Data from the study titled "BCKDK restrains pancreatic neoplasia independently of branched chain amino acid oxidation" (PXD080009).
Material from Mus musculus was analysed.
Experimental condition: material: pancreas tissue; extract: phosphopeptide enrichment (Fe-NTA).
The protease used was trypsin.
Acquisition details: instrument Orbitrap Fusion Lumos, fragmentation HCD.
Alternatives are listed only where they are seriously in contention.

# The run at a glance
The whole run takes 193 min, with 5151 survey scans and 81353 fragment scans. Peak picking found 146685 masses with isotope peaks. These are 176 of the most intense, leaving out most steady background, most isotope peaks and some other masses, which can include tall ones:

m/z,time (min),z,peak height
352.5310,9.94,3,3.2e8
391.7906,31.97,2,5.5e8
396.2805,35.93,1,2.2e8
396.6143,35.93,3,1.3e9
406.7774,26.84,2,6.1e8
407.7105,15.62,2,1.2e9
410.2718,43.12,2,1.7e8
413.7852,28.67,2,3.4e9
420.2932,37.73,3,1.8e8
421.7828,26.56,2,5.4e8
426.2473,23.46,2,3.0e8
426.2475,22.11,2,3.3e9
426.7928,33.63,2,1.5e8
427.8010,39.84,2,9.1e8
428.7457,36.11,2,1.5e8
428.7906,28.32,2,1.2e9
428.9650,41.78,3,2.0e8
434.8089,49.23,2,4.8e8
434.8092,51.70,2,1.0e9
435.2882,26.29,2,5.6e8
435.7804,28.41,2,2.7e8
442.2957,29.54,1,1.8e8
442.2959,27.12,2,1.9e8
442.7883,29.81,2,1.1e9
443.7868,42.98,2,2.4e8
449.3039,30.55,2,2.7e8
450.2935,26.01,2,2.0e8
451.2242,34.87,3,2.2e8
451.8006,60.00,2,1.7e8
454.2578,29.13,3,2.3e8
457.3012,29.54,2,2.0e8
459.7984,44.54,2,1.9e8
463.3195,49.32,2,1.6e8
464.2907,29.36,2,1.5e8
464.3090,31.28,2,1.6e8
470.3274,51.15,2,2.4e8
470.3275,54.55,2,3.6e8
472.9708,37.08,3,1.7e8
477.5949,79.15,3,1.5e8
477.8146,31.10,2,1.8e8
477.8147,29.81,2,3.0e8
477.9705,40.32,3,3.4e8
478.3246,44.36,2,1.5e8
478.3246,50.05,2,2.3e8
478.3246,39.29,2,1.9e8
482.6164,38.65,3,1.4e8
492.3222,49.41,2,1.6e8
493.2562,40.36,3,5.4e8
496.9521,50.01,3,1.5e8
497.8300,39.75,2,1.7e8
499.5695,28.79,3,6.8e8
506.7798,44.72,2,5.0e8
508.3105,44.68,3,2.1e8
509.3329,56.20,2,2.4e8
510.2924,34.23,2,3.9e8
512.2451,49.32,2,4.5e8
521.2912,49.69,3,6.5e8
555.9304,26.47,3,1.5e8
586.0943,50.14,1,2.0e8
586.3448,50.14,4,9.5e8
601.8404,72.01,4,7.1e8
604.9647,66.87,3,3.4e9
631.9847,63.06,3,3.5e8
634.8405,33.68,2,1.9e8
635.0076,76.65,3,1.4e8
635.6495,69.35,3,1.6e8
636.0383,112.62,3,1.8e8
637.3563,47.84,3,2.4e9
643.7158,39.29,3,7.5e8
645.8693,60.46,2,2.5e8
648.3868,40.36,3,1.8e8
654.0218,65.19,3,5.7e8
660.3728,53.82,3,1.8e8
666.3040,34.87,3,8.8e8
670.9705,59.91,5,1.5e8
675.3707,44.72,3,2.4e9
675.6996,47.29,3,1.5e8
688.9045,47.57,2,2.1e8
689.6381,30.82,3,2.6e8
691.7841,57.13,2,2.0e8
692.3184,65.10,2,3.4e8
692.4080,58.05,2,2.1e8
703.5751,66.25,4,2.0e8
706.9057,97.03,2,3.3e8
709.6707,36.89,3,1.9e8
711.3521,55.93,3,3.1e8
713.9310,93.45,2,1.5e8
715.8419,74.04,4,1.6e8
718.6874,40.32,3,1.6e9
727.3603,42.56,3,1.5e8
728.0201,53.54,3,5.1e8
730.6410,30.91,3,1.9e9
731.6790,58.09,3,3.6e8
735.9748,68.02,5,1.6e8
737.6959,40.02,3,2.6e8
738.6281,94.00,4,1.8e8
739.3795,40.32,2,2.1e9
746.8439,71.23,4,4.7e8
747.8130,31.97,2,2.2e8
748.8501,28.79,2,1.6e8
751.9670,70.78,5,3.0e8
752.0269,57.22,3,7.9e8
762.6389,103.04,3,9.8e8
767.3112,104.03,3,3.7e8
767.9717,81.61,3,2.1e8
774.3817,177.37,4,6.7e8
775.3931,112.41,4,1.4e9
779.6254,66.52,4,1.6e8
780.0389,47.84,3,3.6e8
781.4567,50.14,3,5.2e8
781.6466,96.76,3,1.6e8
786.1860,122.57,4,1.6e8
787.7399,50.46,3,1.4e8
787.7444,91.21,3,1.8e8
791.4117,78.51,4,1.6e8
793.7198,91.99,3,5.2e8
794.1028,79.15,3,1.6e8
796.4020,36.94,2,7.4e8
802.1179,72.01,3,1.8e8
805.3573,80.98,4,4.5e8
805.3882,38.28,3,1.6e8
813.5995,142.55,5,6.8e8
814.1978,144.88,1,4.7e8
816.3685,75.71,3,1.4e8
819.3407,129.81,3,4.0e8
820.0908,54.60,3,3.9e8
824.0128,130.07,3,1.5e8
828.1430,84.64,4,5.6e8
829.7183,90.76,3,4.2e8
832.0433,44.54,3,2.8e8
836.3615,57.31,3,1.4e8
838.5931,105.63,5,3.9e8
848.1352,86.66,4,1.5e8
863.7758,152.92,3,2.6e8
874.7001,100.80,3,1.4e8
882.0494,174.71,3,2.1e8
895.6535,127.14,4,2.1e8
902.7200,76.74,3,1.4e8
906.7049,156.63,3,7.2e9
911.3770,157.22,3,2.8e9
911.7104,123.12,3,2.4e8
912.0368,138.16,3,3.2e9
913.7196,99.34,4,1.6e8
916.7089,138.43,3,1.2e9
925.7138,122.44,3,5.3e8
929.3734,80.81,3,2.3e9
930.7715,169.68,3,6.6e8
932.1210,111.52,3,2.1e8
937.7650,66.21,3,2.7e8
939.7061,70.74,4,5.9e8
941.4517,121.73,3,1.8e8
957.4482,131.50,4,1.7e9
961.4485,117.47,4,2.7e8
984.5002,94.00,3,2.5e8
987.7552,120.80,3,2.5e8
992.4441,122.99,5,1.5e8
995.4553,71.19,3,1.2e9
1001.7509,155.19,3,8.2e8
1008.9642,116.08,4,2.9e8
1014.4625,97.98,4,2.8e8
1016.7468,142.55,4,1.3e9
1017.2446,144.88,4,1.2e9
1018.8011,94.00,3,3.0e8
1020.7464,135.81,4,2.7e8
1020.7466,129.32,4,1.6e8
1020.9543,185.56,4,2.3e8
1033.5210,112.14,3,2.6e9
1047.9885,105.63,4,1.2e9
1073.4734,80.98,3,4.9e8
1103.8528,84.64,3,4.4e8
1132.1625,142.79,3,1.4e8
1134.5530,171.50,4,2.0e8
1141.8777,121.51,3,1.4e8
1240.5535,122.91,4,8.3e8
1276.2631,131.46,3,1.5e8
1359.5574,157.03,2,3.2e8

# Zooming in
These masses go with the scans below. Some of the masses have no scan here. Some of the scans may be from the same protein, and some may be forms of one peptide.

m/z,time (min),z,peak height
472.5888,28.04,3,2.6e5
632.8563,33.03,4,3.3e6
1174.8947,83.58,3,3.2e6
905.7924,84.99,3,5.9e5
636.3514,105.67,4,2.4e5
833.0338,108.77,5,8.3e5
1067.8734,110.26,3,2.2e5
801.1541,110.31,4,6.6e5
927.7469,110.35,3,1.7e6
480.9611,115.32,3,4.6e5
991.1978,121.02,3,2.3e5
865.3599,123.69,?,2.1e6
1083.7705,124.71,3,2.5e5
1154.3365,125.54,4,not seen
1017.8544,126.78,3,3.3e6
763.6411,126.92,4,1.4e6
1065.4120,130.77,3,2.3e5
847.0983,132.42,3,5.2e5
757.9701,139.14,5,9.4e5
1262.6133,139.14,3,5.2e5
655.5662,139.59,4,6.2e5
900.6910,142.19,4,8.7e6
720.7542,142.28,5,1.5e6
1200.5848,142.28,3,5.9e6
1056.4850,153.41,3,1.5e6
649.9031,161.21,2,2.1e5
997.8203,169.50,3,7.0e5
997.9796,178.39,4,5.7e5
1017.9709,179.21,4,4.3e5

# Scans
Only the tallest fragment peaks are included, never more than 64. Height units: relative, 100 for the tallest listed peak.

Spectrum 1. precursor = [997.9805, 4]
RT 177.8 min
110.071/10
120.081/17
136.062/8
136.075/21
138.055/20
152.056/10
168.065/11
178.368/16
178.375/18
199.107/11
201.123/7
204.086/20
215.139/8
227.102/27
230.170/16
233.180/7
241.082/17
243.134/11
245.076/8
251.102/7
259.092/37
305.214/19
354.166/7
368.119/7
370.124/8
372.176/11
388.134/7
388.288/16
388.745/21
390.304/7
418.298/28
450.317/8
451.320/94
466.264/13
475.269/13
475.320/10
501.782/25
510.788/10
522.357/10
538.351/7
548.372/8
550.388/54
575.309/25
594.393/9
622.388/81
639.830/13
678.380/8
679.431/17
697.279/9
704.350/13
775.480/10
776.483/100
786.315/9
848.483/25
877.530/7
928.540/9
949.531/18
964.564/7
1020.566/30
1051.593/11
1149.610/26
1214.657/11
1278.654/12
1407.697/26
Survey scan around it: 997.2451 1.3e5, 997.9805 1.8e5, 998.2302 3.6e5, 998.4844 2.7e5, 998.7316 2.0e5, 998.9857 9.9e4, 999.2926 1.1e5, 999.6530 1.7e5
Assignments:
451.320 → y1 +K[TMTpro]
550.388 → y2 +V
679.431 → y3 +E
776.483 → y4 +P
388.745 → y4 2+
877.530 → y5 +T
964.564 → y6 +S
1051.593 → y7 +S
1214.657 → y8 +Y
418.298 → b1 +[TMTpro]-I
475.320 → b2 +G
622.388 → b3 +F
848.483 → b5 +PE
949.531 → b6 +T
1020.566 → b7 +A
1149.610 → b8 +E
1278.654 → b9 +E
1407.697 → b10 +E
390.304 → a1
594.393 → a3
199.107 → internal TP
201.123 → internal SI
215.139 → internal EL-CO
227.102 → internal PE
241.082 → internal EE-H2O
243.134 → internal EL
251.102 → internal YS
259.092 → internal EE
354.166 → internal EEL-H2O
370.124 → internal EEE-H2O
372.176 → internal EEL
388.134 → internal EEE
120.081 → imm F
136.075 → imm Y
305.214 → intact tag
Suggested sequence: [TMTpro]-IGFPETAEEELEEIAS[Phospho]ENSDSIYSSTPEVK[TMTpro] 35%; else [TMTpro]-IGFPETAEEELEEIASENS[Phospho]DSIYSSTPEVK[TMTpro] 30%; else [TMTpro]-IGFPETAEEELEEIASENSDS[Phospho]IYSSTPEVK[TMTpro] 30%
The fragments leave the site open.

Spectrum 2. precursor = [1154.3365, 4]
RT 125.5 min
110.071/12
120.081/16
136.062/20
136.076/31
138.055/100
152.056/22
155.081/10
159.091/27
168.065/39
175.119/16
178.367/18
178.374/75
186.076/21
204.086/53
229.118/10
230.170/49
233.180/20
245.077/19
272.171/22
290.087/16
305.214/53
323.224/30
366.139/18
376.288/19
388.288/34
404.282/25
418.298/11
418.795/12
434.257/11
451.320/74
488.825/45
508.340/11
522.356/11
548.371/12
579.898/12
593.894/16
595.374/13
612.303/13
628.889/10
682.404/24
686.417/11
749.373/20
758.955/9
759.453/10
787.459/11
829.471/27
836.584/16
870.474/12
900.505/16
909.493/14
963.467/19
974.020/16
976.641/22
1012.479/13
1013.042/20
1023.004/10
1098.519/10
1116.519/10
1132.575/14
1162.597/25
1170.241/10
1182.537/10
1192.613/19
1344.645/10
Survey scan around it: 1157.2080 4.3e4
Assignments:
451.320 → y1 +K[TMTpro]
508.340 → y2 +G
595.374 → y3 +S
682.404 → y4 +S
829.471 → y5 +F
900.505 → y6 +A
1192.613 → y8 +EY
870.474 → y10 2+ +K[TMTpro]D
1013.042 → y13 2+ +GLD
1162.597 → y16 2+ +PSD
404.282 → b1 +[TMTpro]-V
836.584 → b2 +K[TMTpro]
418.795 → b2 2+
1023.004 → b13 2+
976.641 → b4-H3PO4
488.825 → b4-H3PO4 2+
593.894 → b6-H3PO4 2+
758.955 → b9-H3PO4 2+
787.459 → b10-H3PO4 2+
909.493 → b12-H3PO4 2+
974.020 → b13-H3PO4 2+
376.288 → a1
120.081 → imm F
136.076 → imm Y
305.214 → intact tag
759.453 → b9-H3PO4 2+ M+1
Suggested sequence: [TMTpro]-VK[TMTpro]AS[Phospho]PITNDGEDEFVPSDGLDK[TMTpro]DEYAFSSGK[TMTpro] 99%

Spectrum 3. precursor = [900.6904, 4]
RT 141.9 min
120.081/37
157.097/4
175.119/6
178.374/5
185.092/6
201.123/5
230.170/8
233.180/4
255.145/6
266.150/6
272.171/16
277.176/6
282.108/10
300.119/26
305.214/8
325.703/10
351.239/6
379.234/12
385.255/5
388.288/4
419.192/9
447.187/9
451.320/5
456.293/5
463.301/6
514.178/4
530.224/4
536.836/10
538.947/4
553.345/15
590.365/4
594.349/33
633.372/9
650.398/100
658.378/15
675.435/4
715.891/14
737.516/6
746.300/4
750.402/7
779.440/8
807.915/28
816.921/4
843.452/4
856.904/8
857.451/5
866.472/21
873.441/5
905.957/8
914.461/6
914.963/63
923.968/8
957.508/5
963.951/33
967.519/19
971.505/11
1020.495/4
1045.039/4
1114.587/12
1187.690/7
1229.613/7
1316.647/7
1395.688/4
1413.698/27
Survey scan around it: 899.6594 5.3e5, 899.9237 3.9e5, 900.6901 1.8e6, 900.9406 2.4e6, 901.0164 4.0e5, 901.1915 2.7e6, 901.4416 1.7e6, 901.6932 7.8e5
Assignments:
175.119 → y1 +R
272.171 → y2 +P
385.255 → y3 +L
456.293 → y4 +A
553.345 → y5 +P
277.176 → y5 2+
650.398 → y6 +P
325.703 → y6 2+
779.440 → y7 +E
866.472 → y8 +S
967.519 → y9 +T
1114.587 → y10 +F
1229.613 → y11 +D
1316.647 → y12 +S
1413.698 → y13 +P
737.516 → b1 +[TMTpro]-K[TMTpro]
463.301 → b3 2+ +TS
536.836 → b4 2+ +F
1187.690 → b5 +D
594.349 → b5 2+
658.378 → b6 2+ +Q
715.891 → b7 2+ +D
856.904 → b9 2+ +S[Phospho]D
963.951 → b11 2+ +VD
1020.495 → b12 2+ +I
255.145 → y2-NH3
633.372 → y6-NH3
1395.688 → y13-H2O
750.402 → b8-H3PO4 2+
807.915 → b9-H3PO4 2+
857.451 → b10-H3PO4 2+
914.963 → b11-H3PO4 2+
971.505 → b12-H3PO4 2+
1045.039 → b13-H3PO4 2+
157.097 → internal PS-CO
185.092 → internal PS
266.150 → internal PPA
282.108 → internal PSD-H2O
300.119 → internal PSD
379.234 → internal PPAL
447.187 → internal FPSD
120.081 → imm F
305.214 → intact tag
Suggested sequence: [TMTpro]-K[TMTpro]TSFDQDS[Phospho]DVDIFPSDFTSEPPALPR 99%

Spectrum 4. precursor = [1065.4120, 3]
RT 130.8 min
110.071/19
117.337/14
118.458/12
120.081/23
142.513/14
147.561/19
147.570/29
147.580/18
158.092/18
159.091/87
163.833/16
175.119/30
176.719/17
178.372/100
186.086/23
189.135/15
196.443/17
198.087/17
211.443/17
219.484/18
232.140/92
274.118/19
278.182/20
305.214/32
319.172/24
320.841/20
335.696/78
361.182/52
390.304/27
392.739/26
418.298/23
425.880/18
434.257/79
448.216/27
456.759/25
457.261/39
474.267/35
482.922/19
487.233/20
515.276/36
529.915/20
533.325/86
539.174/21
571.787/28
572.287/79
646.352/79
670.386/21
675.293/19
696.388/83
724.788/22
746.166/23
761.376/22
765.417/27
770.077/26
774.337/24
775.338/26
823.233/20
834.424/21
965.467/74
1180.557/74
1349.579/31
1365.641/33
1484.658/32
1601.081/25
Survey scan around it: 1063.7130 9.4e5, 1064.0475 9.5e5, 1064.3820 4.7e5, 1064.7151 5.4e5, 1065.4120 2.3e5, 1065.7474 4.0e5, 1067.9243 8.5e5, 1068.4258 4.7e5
Assignments:
175.119 → y1 +R
232.140 → y2 +G
361.182 → y3 +E
474.267 → y4 +I
646.352 → y6 +TA
761.376 → y7 +D
965.467 → y9 +GF
1180.557 → y11 +SQ
1365.641 → y13 +GQ
434.257 → b1 +[TMTpro]-E
533.325 → b2 +V
696.388 → b3 +Y
158.092 → y1-NH3
765.417 → b4-H3PO4
186.086 → internal GQ
120.081 → imm F
159.091 → imm W
305.214 → intact tag
Suggested sequence: [TMTpro]-EVYS[Phospho]S[Phospho]DS[Phospho]ESDWGQSQGFDTAIEGR 30%; else [TMTpro]-EVYS[Phospho]SDS[Phospho]ES[Phospho]DWGQSQGFDTAIEGR 25%; else [TMTpro]-EVYS[Phospho]S[Phospho]DSES[Phospho]DWGQSQGFDTAIEGR 25%; else [TMTpro]-EVYSS[Phospho]DS[Phospho]ES[Phospho]DWGQSQGFDTAIEGR 15%
The fragments leave the site open.

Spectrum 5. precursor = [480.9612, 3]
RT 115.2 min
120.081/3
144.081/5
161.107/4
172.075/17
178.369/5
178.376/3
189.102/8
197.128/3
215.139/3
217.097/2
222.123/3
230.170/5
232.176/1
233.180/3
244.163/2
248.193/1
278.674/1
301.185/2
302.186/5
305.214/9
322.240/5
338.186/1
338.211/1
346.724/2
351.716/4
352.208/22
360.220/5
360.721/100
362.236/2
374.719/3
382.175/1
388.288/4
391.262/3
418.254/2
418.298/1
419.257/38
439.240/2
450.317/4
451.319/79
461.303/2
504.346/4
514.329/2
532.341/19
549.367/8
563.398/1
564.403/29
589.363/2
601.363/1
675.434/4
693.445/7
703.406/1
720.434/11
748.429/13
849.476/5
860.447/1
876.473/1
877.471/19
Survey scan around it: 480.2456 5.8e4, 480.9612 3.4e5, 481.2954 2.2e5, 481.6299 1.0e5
Assignments:
451.319 → y1 +K[TMTpro]
564.403 → y2 +I
693.445 → y3 +E
419.257 → b1 +[TMTpro]-N
532.341 → b2 +L
601.363 → b3 +S[Dehydrated]
748.429 → b4 +F
877.471 → b5 +E
675.434 → y3-H2O
514.329 → b2-H2O
860.447 → b5-NH3
391.262 → a1
504.346 → a2
720.434 → a4
849.476 → a5
189.102 → internal S[Dehydrated]F-CO
217.097 → internal S[Dehydrated]F
120.081 → imm F
305.214 → intact tag
Suggested sequence: [TMTpro]-NLS[Dehydrated]FEIK[TMTpro] 90%

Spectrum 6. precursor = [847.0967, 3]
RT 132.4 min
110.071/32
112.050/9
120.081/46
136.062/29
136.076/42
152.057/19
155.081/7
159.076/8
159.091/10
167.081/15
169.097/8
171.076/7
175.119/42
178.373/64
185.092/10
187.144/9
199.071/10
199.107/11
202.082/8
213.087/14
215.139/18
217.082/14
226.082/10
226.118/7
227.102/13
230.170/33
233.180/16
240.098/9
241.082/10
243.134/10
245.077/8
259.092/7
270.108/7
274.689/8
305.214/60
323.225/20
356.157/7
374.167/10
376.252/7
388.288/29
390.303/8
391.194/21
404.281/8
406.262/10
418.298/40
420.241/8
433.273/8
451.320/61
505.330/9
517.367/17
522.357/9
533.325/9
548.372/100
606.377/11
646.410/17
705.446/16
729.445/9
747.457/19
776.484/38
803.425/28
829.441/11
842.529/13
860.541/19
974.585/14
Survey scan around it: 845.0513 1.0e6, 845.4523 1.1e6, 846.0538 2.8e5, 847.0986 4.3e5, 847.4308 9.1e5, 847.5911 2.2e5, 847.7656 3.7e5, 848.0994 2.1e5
Assignments:
451.320 → y1 +K[TMTpro]
548.372 → y2 +P
274.689 → y2 2+
433.273 → y5 2+ +FGI
418.298 → b1 +[TMTpro]-I
517.367 → b2 +V
646.410 → b3 +E
747.457 → b4 +T
860.541 → b5 +I
974.585 → b6 +N
729.445 → b4-H2O
842.529 → b5-H2O
390.303 → a1
120.081 → imm F
305.214 → intact tag
Suggested sequence: [TMTpro]-IVETINS[Phospho]DSDSEFGIPK[TMTpro] 35%; else [TMTpro]-IVETINSDS[Phospho]DSEFGIPK[TMTpro] 35%; else [TMTpro]-IVETINSDSDS[Phospho]EFGIPK[TMTpro] 25%
The fragments leave the site open.

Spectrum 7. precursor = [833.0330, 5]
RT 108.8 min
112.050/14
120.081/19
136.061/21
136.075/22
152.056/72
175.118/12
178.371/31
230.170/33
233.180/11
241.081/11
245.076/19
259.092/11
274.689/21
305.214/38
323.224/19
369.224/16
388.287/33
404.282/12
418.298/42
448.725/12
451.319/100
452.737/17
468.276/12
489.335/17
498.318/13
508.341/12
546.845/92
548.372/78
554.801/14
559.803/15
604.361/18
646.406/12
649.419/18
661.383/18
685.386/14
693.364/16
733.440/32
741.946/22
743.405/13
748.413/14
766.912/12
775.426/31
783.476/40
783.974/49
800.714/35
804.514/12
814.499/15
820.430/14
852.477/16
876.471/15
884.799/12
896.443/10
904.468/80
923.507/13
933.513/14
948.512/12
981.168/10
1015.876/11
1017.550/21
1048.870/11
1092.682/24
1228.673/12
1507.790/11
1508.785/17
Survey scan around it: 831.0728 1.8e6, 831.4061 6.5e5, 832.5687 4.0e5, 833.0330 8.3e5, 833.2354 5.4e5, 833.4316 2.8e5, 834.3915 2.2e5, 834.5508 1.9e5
Assignments:
175.118 → y1 +R
369.224 → y3 +PP
498.318 → y6 2+ +PPK[TMTpro]
1092.682 → y7 +P
546.845 → y7 2+
884.799 → y18 3+
981.168 → y21 3+ +GTM
418.298 → b1 +[TMTpro]-I
489.335 → b2 +A
604.361 → b3 +D
661.383 → b4 +G
775.426 → b5 +N
904.468 → b6 +E
1017.550 → b7 +I
876.471 → a6
305.214 → intact tag
Suggested sequence: [TMTpro]-IADGNEITTGTMVSSIDSEK[TMTpro]QDS[Phospho]PPPK[TMTpro]PPR with an M+1 precursor 45%; else [TMTpro]-IADGNEITTGTMVSSIDS[Phospho]EK[TMTpro]QDSPPPK[TMTpro]PPR with an M+1 precursor 10%; else [TMTpro]-IADGNEITTGTMVS[Phospho]SIDSEK[TMTpro]QDSPPPK[TMTpro]PPR with an M+1 precursor 10%; else [TMTpro]-IADGNEITTGTMVSS[Phospho]IDSEK[TMTpro]QDSPPPK[TMTpro]PPR with an M+1 precursor 10%; else another sequence or form 25%
The fragments leave the site open.

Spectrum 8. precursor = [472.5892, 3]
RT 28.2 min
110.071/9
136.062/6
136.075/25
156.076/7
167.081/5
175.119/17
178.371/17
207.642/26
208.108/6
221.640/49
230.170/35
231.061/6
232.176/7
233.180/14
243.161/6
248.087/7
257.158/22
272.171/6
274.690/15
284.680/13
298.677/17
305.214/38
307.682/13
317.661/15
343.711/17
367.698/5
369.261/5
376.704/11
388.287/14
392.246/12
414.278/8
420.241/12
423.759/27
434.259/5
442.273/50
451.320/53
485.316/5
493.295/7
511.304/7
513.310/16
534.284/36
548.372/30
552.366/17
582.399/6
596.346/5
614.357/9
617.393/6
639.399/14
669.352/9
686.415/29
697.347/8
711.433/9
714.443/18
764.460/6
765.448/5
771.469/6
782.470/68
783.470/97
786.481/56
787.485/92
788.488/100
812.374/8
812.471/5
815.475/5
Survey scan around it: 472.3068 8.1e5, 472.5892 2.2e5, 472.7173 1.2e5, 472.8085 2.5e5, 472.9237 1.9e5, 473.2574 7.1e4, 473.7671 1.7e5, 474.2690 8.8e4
Assignments:
451.320 → y1 +K[TMTpro]
548.372 → y2 +P
274.690 → y2 2+
442.273 → b1 +[TMTpro]-H
221.640 → b1 2+
513.310 → b2 +A
257.158 → b2 2+
614.357 → b3 +T
307.682 → b3 2+
617.393 → y3-H3PO4
596.346 → b3-H2O
298.677 → b3-H2O 2+
414.278 → a1
485.316 → a2
110.071 → imm H
305.214 → intact tag
Suggested sequence: [TMTpro]-HATSS[Phospho]PK[TMTpro] 70%; else [TMTpro]-HATS[Phospho]SPK[TMTpro] 20%
The fragments leave the site open.

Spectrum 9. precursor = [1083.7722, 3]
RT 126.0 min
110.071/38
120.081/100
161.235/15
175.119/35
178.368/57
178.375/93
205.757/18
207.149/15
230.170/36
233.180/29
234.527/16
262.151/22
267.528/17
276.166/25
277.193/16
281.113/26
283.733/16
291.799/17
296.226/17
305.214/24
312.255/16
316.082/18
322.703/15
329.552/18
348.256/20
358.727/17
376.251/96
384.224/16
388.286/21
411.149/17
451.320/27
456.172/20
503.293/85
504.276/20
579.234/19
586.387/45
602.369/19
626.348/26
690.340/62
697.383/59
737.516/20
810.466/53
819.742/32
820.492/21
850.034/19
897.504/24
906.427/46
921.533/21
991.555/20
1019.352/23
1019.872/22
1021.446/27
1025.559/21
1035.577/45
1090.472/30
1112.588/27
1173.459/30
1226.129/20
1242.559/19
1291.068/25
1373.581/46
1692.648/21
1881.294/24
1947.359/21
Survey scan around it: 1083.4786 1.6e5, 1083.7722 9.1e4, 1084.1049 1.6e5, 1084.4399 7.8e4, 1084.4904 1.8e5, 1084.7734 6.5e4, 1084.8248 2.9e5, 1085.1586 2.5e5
Assignments:
175.119 → y1 +R
276.166 → y2 +T
503.293 → y5 +GAV
906.427 → y10
1021.446 → y11 +D
376.251 → b1 +[TMTpro]-A
586.387 → b3 +PL
820.492 → b5 +SF
921.533 → b6 +T
1035.577 → b7 +N
1090.472 → y12-H3PO4
348.256 → a1
110.071 → imm H
120.081 → imm F
305.214 → intact tag
Suggested sequence: [TMTpro]-APLSFTNPLHS[Phospho]DDS[Phospho]DS[Phospho]DGGSSDGAVTR 75%; else another sequence or form 25%

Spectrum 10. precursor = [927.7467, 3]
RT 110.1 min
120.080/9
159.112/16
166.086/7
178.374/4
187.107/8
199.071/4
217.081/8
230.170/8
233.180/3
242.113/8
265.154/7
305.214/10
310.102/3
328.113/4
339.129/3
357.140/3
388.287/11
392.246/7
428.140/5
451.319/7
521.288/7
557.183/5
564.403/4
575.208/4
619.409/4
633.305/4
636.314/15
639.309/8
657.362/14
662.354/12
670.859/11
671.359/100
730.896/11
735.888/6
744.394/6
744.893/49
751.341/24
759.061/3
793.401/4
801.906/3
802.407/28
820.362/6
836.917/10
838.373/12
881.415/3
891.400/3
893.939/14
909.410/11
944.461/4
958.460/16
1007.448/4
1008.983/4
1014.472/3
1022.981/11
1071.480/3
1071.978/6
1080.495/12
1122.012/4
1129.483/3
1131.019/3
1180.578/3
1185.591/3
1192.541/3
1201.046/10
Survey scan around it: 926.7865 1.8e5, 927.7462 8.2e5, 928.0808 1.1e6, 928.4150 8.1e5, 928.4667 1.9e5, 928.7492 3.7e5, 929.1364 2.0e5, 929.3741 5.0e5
Assignments:
166.086 → y1 +F
265.154 → y2 +V
392.246 → b1 +[TMTpro]-S
521.288 → b2 +E
636.314 → b3 +D
751.341 → b4 +D
838.373 → b5 +S
909.410 → b6 +A
671.359 → b7 2+ +K[TMTpro]
744.893 → b8 2+ +F
802.407 → b9 2+ +D
1007.448 → b12 2+ +S[Phospho]NE
1071.978 → b13 2+ +E
1129.483 → b14 2+ +D
820.362 → b5-H2O
891.400 → b6-H2O
662.354 → b7-H2O 2+
735.888 → b8-H2O 2+
793.401 → b9-H2O 2+
836.917 → b10-H3PO4 2+
893.939 → b11-H3PO4 2+
958.460 → b12-H3PO4 2+
1022.981 → b13-H3PO4 2+
1080.495 → b14-H3PO4 2+
1131.019 → b15-H3PO4 2+
881.415 → a6
159.112 → internal SV-CO
187.107 → internal SV
199.071 → internal DT-H2O
217.081 → internal DT
120.080 → imm F
305.214 → intact tag
Suggested sequence: [TMTpro]-SEDDSAK[TMTpro]FDS[Phospho]NEEDTASVF 98%

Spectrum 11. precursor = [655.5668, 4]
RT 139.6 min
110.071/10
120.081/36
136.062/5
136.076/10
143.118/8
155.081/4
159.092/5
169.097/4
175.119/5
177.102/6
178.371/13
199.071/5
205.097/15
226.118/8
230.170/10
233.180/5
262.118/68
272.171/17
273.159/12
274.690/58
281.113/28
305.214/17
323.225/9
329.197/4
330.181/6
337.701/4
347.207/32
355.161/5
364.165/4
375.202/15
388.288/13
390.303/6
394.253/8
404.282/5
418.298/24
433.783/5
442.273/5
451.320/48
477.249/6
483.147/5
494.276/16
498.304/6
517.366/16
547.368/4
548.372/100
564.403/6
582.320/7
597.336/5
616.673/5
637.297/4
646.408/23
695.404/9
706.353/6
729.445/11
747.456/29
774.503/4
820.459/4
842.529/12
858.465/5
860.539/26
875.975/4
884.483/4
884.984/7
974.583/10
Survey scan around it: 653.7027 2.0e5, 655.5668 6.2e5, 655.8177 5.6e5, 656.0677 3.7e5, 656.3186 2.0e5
Assignments:
451.320 → y1 +K[TMTpro]
548.372 → y2 +P
274.690 → y2 2+
418.298 → b1 +[TMTpro]-I
517.366 → b2 +V
646.408 → b3 +E
747.456 → b4 +T
860.539 → b5 +I
974.583 → b6 +N
729.445 → b4-H2O
842.529 → b5-H2O
390.303 → a1
177.102 → internal FG-CO
205.097 → internal FG
120.081 → imm F
305.214 → intact tag
Suggested sequence: [TMTpro]-IVETINSDS[Phospho]DS[Phospho]EFGIPK[TMTpro] 35%; else [TMTpro]-IVETINS[Phospho]DS[Phospho]DSEFGIPK[TMTpro] 30%; else [TMTpro]-IVETINS[Phospho]DSDS[Phospho]EFGIPK[TMTpro] 30%
The fragments leave the site open.

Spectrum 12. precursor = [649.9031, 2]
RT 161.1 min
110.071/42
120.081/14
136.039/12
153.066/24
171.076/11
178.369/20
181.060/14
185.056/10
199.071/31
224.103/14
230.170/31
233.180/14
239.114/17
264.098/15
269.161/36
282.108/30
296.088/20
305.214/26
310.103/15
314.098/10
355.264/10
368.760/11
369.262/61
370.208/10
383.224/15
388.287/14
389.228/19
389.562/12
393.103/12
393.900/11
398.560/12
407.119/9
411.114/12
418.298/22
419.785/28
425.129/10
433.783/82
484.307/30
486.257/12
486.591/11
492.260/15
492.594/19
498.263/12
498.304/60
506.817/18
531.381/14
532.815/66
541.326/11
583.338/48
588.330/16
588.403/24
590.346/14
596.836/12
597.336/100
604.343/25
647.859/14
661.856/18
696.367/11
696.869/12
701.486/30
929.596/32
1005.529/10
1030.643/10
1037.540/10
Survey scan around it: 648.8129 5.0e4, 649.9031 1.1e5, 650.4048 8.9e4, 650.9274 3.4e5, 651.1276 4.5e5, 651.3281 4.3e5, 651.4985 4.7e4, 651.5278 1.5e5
Assignments:
269.161 → y2 +HL
370.208 → y3 +T
418.298 → b1 +[TMTpro]-I
531.381 → b2 +L
588.403 → b3 +G
701.486 → b4 +L
929.596 → b6 +LD
1030.643 → b7 +T
110.071 → imm H
305.214 → intact tag
Suggested sequence: [TMTpro]-ILGLLDTHL 99%

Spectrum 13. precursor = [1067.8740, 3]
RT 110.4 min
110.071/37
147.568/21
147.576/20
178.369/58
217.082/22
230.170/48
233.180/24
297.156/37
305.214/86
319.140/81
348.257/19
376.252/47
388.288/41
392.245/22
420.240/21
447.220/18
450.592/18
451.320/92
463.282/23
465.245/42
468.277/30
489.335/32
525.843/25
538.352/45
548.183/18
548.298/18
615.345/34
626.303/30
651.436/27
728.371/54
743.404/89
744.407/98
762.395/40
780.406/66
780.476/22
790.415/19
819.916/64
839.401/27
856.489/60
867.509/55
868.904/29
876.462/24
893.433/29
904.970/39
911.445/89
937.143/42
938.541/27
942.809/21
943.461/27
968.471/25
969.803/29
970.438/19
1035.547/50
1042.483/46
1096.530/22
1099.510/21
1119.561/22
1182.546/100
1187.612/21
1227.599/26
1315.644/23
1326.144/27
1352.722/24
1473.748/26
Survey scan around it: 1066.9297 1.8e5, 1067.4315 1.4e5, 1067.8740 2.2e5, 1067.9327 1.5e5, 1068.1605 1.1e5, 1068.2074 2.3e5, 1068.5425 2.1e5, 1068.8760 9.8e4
Assignments:
451.320 → y1 +K[TMTpro]
538.352 → y2 +S
651.436 → y3 +L
780.476 → y4 +E
867.509 → y5 +S
938.541 → y6 +A
1352.722 → y10
376.252 → b1 +[TMTpro]-A
489.335 → b2 +I
525.843 → b4 2+ +EK[TMTpro]
868.904 → b9 2+
819.916 → b9-H3PO4 2+
876.462 → b10-H3PO4 2+
904.970 → b11-H3PO4 2+
348.257 → a1
305.214 → intact tag
Suggested sequence: [TMTpro]-AIEK[TMTpro]DS[Phospho]C[Carbamidomethyl]EDIGVEEASELSK[TMTpro] 99%

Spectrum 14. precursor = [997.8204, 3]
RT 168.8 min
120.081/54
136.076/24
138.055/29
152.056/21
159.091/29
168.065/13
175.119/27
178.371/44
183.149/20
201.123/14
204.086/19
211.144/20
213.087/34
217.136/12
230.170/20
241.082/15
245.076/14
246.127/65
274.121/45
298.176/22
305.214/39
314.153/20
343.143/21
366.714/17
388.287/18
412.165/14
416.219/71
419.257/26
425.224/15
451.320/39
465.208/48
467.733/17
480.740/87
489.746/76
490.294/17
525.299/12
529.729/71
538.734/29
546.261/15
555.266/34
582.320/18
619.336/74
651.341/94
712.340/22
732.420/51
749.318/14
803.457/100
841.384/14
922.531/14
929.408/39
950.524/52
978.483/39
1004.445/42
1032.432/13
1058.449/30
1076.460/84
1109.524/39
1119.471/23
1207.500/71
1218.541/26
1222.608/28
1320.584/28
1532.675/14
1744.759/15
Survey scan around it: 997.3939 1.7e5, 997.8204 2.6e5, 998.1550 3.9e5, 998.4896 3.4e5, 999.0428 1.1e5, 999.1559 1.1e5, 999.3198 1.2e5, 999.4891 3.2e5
Assignments:
175.119 → y1 +R
712.340 → y5
841.384 → y6 +E
1004.445 → y7 +Y
1119.471 → y8 +D
1218.541 → y9 +V
1532.675 → y11 +WQ
1744.759 → y13 +PD
490.294 → b2 +[TMTpro]-GQ
619.336 → b3 +E
732.420 → b4 +L
803.457 → b5 +A
950.524 → b6 +F
922.531 → a6
298.176 → internal PLS
120.081 → imm F
136.076 → imm Y
159.091 → imm W
305.214 → intact tag
Suggested sequence: [TMTpro]-GQELAFPLSPDWQVDYESYTWR 99%

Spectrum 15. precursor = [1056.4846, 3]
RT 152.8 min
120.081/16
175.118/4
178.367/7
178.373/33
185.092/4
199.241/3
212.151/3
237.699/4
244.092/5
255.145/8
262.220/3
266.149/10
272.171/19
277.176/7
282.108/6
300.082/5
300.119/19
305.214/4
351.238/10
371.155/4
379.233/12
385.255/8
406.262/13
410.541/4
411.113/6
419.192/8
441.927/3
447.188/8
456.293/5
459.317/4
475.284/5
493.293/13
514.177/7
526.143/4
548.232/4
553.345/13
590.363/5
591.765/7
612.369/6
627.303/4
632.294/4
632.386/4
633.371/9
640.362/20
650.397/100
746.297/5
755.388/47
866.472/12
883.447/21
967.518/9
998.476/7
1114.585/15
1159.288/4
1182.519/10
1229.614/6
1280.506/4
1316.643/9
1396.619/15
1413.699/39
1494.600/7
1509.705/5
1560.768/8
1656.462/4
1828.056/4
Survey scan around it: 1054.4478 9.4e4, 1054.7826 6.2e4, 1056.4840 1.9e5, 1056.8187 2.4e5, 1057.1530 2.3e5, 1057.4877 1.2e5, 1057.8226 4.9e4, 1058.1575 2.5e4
Against scan 3, this peptide measures about 432.30 Da lighter. The peaks in common include scan 3's y5 2+, y6, y8, y9, y10, y11, y12 and y13. Moved by the same mass: that scan's b5 to 755.388 (b4 here).
Assignments:
175.118 → y1 +R
272.171 → y2 +P
385.255 → y3 +L
456.293 → y4 +A
553.345 → y5 +P
277.176 → y5 2+
650.397 → y6 +P
866.472 → y8 +SE
967.518 → y9 +T
1114.585 → y10 +F
1229.614 → y11 +D
1316.643 → y12 +S
1413.699 → y13 +P
1560.768 → y14 +F
406.262 → b1 +[TMTpro]-T
493.293 → b2 +S
640.362 → b3 +F
755.388 → b4 +D
883.447 → b5 +Q
998.476 → b6 +D
1280.506 → b8 +S[Phospho]D
1494.600 → b10 +VD
255.145 → y2-NH3
633.371 → y6-NH3
475.284 → b2-H2O
1182.519 → b8-H3PO4
1396.619 → b10-H3PO4
1509.705 → b11-H3PO4
612.369 → a3
185.092 → internal PS
244.092 → internal DQ
266.149 → internal PPA
282.108 → internal PSD-H2O
300.119 → internal PSD
379.233 → internal PPAL
447.188 → internal FPSD
548.232 → internal PSDFT
120.081 → imm F
305.214 → intact tag
Suggested sequence: [TMTpro]-TSFDQDS[Phospho]DVDIFPSDFTSEPPALPR 99%

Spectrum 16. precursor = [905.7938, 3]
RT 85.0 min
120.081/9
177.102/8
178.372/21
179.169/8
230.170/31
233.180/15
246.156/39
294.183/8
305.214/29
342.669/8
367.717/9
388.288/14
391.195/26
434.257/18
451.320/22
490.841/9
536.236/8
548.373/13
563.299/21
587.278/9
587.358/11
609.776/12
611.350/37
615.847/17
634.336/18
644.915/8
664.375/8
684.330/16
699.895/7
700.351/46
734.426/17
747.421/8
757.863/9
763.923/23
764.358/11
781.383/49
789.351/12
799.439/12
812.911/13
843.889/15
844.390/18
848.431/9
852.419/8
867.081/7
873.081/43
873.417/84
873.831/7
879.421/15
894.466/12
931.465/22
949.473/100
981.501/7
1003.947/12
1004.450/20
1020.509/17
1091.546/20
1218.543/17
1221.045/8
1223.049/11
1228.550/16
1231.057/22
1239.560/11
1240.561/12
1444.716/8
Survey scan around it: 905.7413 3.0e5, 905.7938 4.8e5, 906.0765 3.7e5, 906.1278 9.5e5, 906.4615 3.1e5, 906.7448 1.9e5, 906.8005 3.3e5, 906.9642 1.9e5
Assignments:
246.156 → y2 +AR
587.278 → y5 +PED
684.330 → y6 +P
342.669 → y6 2+
781.383 → y7 +P
391.195 → y7 2+
852.419 → y8 +A
949.473 → y9 +P
1020.509 → y10 +A
1091.546 → y11 +A
1444.716 → y15
812.911 → b13 2+
848.431 → b14 2+ +A
764.358 → y7-NH3
931.465 → y9-H2O
757.863 → y16-NH3 2+
587.358 → b3-H3PO4
294.183 → b3-H3PO4 2+
734.426 → b4-H3PO4
367.717 → b4-H3PO4 2+
615.847 → b10-H3PO4 2+
664.375 → b11-H3PO4 2+
699.895 → b12-H3PO4 2+
763.923 → b13-H3PO4 2+
799.439 → b14-H3PO4 2+
536.236 → internal PPPED
120.081 → imm F
305.214 → intact tag
Suggested sequence: [TMTpro]-RGS[Phospho]FPLAASGPAQAAPAPPPEDAR 99%

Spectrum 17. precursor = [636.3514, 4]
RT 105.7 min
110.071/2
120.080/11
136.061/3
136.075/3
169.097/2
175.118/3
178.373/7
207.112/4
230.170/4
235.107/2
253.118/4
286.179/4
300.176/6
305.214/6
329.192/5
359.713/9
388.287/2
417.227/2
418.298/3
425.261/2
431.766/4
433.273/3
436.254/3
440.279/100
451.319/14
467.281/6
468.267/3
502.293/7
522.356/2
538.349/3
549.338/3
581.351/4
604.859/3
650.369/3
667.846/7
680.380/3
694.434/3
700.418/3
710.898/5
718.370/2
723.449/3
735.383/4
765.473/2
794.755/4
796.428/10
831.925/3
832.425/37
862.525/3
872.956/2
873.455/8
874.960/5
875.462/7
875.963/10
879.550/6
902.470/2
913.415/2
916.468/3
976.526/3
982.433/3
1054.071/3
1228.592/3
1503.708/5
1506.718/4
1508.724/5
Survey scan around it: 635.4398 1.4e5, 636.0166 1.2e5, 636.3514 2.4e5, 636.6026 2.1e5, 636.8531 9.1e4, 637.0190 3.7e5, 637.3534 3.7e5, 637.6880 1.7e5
Assignments:
175.118 → y1 +R
329.192 → y3 +PG
879.550 → y8
440.279 → y8 2+
604.859 → y11 2+ +TLD
710.898 → y13 2+ +PD
1054.071 → y19 2+
436.254 → b1 +[TMTpro]-M
549.338 → b2 +I
680.380 → b3 +M
667.846 → b9 2+
718.370 → b10 2+ +T
832.425 → b12 2+ +LD
916.468 → b14 2+ +PA
467.281 → y4-H2O
468.267 → y4-NH3
581.351 → y5-NH3
694.434 → y6-NH3
765.473 → y7-NH3
862.525 → y8-NH3
431.766 → y8-NH3 2+
169.097 → internal PA
305.214 → intact tag
Suggested sequence: [TMTpro]-MIMATNRPDTLDPALLRPGR 99%

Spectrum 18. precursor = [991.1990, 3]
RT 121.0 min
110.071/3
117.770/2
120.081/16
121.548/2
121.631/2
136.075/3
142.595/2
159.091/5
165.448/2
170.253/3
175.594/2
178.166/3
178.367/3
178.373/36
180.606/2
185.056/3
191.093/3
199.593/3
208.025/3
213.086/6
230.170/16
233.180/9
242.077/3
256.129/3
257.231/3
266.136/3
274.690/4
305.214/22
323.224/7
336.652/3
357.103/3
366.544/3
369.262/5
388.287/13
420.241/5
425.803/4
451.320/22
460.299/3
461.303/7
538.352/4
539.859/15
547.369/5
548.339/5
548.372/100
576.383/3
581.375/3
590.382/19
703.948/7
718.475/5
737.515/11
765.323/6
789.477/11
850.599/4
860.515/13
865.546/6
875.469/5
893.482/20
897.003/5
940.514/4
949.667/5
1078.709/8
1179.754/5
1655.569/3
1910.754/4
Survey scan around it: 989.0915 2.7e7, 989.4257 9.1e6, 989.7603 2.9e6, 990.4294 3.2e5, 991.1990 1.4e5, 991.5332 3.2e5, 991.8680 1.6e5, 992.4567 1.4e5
Assignments:
451.320 → y1 +K[TMTpro]
548.372 → y2 +P
274.690 → y2 2+
718.475 → y4 +GI
865.546 → y5 +F
737.515 → b1 +[TMTpro]-K[TMTpro]
369.262 → b1 2+
850.599 → b2 +I
425.803 → b2 2+
949.667 → b3 +V
1078.709 → b4 +E
539.859 → b4 2+
1179.754 → b5 +T
590.382 → b5 2+
703.948 → b7 2+ +IN
581.375 → b5-H2O 2+
897.003 → b11-H3PO4 2+
940.514 → b12-H3PO4 2+
120.081 → imm F
305.214 → intact tag
Suggested sequence: [TMTpro]-K[TMTpro]IVETINSDS[Phospho]DSEFGIPK[TMTpro] 55%; else [TMTpro]-K[TMTpro]IVETINS[Phospho]DSDSEFGIPK[TMTpro] 35%; else [TMTpro]-K[TMTpro]IVETINSDSDS[Phospho]EFGIPK[TMTpro] 5%
The fragments leave the site open.

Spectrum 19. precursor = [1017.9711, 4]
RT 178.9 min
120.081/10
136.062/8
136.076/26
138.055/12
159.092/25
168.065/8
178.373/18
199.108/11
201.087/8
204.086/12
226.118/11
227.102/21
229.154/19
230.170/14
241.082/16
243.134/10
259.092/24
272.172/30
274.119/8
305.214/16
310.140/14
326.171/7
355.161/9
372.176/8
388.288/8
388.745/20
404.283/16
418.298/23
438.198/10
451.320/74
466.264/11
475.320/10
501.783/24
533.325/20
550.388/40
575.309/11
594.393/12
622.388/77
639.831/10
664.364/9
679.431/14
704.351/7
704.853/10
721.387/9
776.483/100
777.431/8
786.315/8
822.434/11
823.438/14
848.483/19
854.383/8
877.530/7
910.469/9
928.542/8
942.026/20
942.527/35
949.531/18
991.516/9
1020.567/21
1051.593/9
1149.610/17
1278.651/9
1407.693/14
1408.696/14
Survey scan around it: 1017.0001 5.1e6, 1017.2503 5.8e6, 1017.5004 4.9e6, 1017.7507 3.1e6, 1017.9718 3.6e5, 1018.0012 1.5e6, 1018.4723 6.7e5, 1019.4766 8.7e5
Assignments:
451.320 → y1 +K[TMTpro]
550.388 → y2 +V
679.431 → y3 +E
776.483 → y4 +P
388.745 → y4 2+
877.530 → y5 +T
1051.593 → y7 +SS
418.298 → b1 +[TMTpro]-I
475.320 → b2 +G
622.388 → b3 +F
848.483 → b5 +PE
949.531 → b6 +T
1020.567 → b7 +A
1149.610 → b8 +E
1278.651 → b9 +E
1407.693 → b10 +E
594.393 → a3
199.108 → internal TP
201.087 → internal AE
227.102 → internal PE
241.082 → internal EE-H2O
243.134 → internal EL
259.092 → internal EE
326.171 → internal PEV
372.176 → internal EEL
120.081 → imm F
136.076 → imm Y
305.214 → intact tag
1408.696 → b10 M+1
Suggested sequence: [TMTpro]-IGFPETAEEELEEIASENS[Phospho]DS[Phospho]IYSSTPEVK[TMTpro] 30%; else [TMTpro]-IGFPETAEEELEEIAS[Phospho]ENS[Phospho]DSIYSSTPEVK[TMTpro] 30%; else [TMTpro]-IGFPETAEEELEEIAS[Phospho]ENSDS[Phospho]IYSSTPEVK[TMTpro] 30%
The fragments leave the site open.

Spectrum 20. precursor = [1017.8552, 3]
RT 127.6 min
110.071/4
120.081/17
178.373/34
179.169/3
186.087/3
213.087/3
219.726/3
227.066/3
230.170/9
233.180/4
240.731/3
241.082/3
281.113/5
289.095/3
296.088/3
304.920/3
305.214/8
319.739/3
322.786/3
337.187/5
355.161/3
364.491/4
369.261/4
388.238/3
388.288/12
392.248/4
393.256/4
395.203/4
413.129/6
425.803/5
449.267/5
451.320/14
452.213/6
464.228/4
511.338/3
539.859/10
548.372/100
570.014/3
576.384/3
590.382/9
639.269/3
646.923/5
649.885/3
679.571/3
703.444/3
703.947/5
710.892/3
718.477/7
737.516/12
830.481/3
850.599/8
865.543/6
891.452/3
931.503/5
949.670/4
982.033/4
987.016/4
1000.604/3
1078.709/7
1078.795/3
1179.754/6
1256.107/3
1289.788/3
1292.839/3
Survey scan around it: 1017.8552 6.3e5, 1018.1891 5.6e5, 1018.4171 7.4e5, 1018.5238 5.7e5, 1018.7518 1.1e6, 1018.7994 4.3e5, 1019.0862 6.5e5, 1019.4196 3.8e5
Assignments:
451.320 → y1 +K[TMTpro]
548.372 → y2 +P
718.477 → y4 +GI
865.543 → y5 +F
737.516 → b1 +[TMTpro]-K[TMTpro]
369.261 → b1 2+
850.599 → b2 +I
425.803 → b2 2+
949.670 → b3 +V
1078.709 → b4 +E
539.859 → b4 2+
1179.754 → b5 +T
590.382 → b5 2+
1292.839 → b6 +I
646.923 → b6 2+
703.947 → b7 2+ +N
120.081 → imm F
305.214 → intact tag
Suggested sequence: [TMTpro]-K[TMTpro]IVETINSDS[Phospho]DS[Phospho]EFGIPK[TMTpro] 45%; else [TMTpro]-K[TMTpro]IVETINS[Phospho]DS[Phospho]DSEFGIPK[TMTpro] 30%; else [TMTpro]-K[TMTpro]IVETINS[Phospho]DSDS[Phospho]EFGIPK[TMTpro] 20%
The fragments leave the site open.

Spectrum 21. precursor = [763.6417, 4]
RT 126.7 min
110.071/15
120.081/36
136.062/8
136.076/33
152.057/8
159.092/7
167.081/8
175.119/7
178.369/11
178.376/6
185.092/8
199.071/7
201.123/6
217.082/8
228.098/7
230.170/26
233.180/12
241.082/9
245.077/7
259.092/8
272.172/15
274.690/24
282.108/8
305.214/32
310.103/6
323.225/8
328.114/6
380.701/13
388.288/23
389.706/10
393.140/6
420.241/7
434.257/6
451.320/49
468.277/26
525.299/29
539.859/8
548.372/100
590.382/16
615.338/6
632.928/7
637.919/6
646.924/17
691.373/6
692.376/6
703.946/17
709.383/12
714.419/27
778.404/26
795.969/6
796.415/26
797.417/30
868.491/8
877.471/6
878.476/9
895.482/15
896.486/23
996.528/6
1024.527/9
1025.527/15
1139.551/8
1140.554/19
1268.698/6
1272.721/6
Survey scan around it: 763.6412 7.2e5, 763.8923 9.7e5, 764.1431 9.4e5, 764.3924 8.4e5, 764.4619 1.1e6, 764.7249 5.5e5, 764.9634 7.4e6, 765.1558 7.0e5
Assignments:
451.320 → y1 +K[TMTpro]
548.372 → y2 +P
274.690 → y2 2+
539.859 → b4 2+
590.382 → b5 2+ +T
646.924 → b6 2+ +I
703.946 → b7 2+ +N
637.919 → b6-H2O 2+
795.969 → b9-H3PO4 2+
120.081 → imm F
305.214 → intact tag
Suggested sequence: [TMTpro]-K[TMTpro]IVETINS[Phospho]DS[Phospho]DSEFGIPK[TMTpro] 40%; else [TMTpro]-K[TMTpro]IVETINS[Phospho]DSDS[Phospho]EFGIPK[TMTpro] 40%; else [TMTpro]-K[TMTpro]IVETINSDS[Phospho]DS[Phospho]EFGIPK[TMTpro] 10%
The fragments leave the site open.

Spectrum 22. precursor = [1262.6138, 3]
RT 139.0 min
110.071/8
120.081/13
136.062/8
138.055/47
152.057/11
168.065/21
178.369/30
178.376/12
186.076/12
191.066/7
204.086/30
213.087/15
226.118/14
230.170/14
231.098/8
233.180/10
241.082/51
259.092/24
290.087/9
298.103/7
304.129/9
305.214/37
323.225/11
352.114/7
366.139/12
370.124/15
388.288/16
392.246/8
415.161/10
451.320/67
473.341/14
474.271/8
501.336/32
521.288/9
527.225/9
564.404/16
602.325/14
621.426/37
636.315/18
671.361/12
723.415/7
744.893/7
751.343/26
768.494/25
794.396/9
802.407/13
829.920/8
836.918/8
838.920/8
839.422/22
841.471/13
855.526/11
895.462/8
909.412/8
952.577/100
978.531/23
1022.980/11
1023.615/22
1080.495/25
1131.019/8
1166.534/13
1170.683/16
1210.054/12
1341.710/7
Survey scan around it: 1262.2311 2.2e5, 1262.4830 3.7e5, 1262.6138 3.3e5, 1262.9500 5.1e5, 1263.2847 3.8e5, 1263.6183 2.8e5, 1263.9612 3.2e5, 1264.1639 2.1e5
Relative to scan 10, this peptide measures about 1004.60 Da heavier. The peaks in common include scan 10's b1, b2, b3, b4, b6, b7 2+, b8 2+ and b9 2+. Shifted by that mass: that scan's y1 to 1170.683 (y8 here).
Assignments:
451.320 → y1 +K[TMTpro]
564.404 → y2 +L
621.426 → y3 +G
768.494 → y4 +F
855.526 → y5 +S
952.577 → y6 +P
1023.615 → y7 +A
1170.683 → y8 +F
392.246 → b1 +[TMTpro]-S
521.288 → b2 +E
636.315 → b3 +D
751.343 → b4 +D
909.412 → b6 +SA
1341.710 → b7 +K[TMTpro]
671.361 → b7 2+
744.893 → b8 2+ +F
802.407 → b9 2+ +D
836.918 → b10-H3PO4 2+
1022.980 → b13-H3PO4 2+
1080.495 → b14-H3PO4 2+
1131.019 → b15-H3PO4 2+
1166.534 → b16-H3PO4 2+
1210.054 → b17-H3PO4 2+
231.098 → internal EE-CO
241.082 → internal EE-H2O
259.092 → internal EE
120.081 → imm F
305.214 → intact tag
Suggested sequence: [TMTpro]-SEDDSAK[TMTpro]FDS[Phospho]NEEDTASVFAPSFGLK[TMTpro] 99%

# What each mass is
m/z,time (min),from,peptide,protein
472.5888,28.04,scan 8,[TMTpro]-HATSS[Phospho]PK[TMTpro] (site uncertain),Adcy9
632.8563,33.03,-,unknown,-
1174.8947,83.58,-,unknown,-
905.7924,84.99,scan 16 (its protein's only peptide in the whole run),[TMTpro]-RGS[Phospho]FPLAASGPAQAAPAPPPEDAR,Plpp6 (rests on one peptide)
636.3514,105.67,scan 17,[TMTpro]-MIMATNRPDTLDPALLRPGR,Psmc6
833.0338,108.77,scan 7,[TMTpro]-IADGNEITTGTMVSSIDSEK[TMTpro]QDS[Phospho]PPPK[TMTpro]PPR with an M+1 precursor (only a guess),"Ptpn12, if the peptide is right"
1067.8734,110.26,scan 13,[TMTpro]-AIEK[TMTpro]DS[Phospho]C[Carbamidomethyl]EDIGVEEASELSK[TMTpro],Adcy9
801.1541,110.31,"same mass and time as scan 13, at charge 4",[TMTpro]-AIEK[TMTpro]DS[Phospho]C[Carbamidomethyl]EDIGVEEASELSK[TMTpro],Adcy9
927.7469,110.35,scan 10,[TMTpro]-SEDDSAK[TMTpro]FDS[Phospho]NEEDTASVF,Top2b
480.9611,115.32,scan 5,[TMTpro]-NLS[Dehydrated]FEIK[TMTpro],Ptpn12
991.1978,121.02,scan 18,[TMTpro]-K[TMTpro]IVETINSDS[Phospho]DSEFGIPK[TMTpro] (site uncertain),Top2b
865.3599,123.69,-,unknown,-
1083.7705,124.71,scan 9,[TMTpro]-APLSFTNPLHS[Phospho]DDS[Phospho]DS[Phospho]DGGSSDGAVTR (uncertain),"Ptpn12, if the peptide is right"
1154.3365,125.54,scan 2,[TMTpro]-VK[TMTpro]AS[Phospho]PITNDGEDEFVPSDGLDK[TMTpro]DEYAFSSGK[TMTpro],Top2b
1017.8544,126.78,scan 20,[TMTpro]-K[TMTpro]IVETINSDS[Phospho]DS[Phospho]EFGIPK[TMTpro] (site uncertain),Top2b
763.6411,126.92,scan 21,[TMTpro]-K[TMTpro]IVETINS[Phospho]DS[Phospho]DSEFGIPK[TMTpro] (site uncertain),Top2b
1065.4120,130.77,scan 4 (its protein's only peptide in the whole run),[TMTpro]-EVYS[Phospho]S[Phospho]DS[Phospho]ESDWGQSQGFDTAIEGR (site uncertain),Akap9 (rests on one peptide)
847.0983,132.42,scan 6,[TMTpro]-IVETINS[Phospho]DSDSEFGIPK[TMTpro] (site uncertain),Top2b
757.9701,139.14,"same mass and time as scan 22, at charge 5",[TMTpro]-SEDDSAK[TMTpro]FDS[Phospho]NEEDTASVFAPSFGLK[TMTpro],Top2b
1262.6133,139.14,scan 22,[TMTpro]-SEDDSAK[TMTpro]FDS[Phospho]NEEDTASVFAPSFGLK[TMTpro],Top2b
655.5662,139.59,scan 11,[TMTpro]-IVETINSDS[Phospho]DS[Phospho]EFGIPK[TMTpro] (site uncertain),Top2b
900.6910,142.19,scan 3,[TMTpro]-K[TMTpro]TSFDQDS[Phospho]DVDIFPSDFTSEPPALPR,Top2b
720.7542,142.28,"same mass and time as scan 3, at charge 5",[TMTpro]-K[TMTpro]TSFDQDS[Phospho]DVDIFPSDFTSEPPALPR,Top2b
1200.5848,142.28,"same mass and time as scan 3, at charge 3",[TMTpro]-K[TMTpro]TSFDQDS[Phospho]DVDIFPSDFTSEPPALPR,Top2b
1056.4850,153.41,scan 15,[TMTpro]-TSFDQDS[Phospho]DVDIFPSDFTSEPPALPR,Top2b
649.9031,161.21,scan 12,[TMTpro]-ILGLLDTHL,Eef1g
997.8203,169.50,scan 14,[TMTpro]-GQELAFPLSPDWQVDYESYTWR,Eef1g
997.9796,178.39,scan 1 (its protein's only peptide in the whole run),[TMTpro]-IGFPETAEEELEEIAS[Phospho]ENSDSIYSSTPEVK[TMTpro] (site uncertain),Strap (rests on one peptide)
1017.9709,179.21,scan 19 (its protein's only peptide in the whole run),[TMTpro]-IGFPETAEEELEEIASENS[Phospho]DS[Phospho]IYSSTPEVK[TMTpro] (site uncertain),Strap (rests on one peptide)

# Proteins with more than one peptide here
- Scans 2, 3, 6, 10, 11, 15, 18, 20, 21 and 22: 7 peptides of DNA topoisomerase 2-beta (Top2b, Q64511). These scans cover residues 1384-1414, 1444-1469, 1502-1519 and 1561-1586 of its 1612 residues.
- Scans 8 and 13: 2 peptides of Adenylate cyclase type 9 (Adcy9, P51830). These scans cover residues 361-367 and 1327-1346 of its 1353 residues.
- Scans 12 and 14: 2 peptides of Elongation factor 1-gamma (Eef1g, Q9D8N0). These scans cover residues 138-146 and 379-400 of its 437 residues.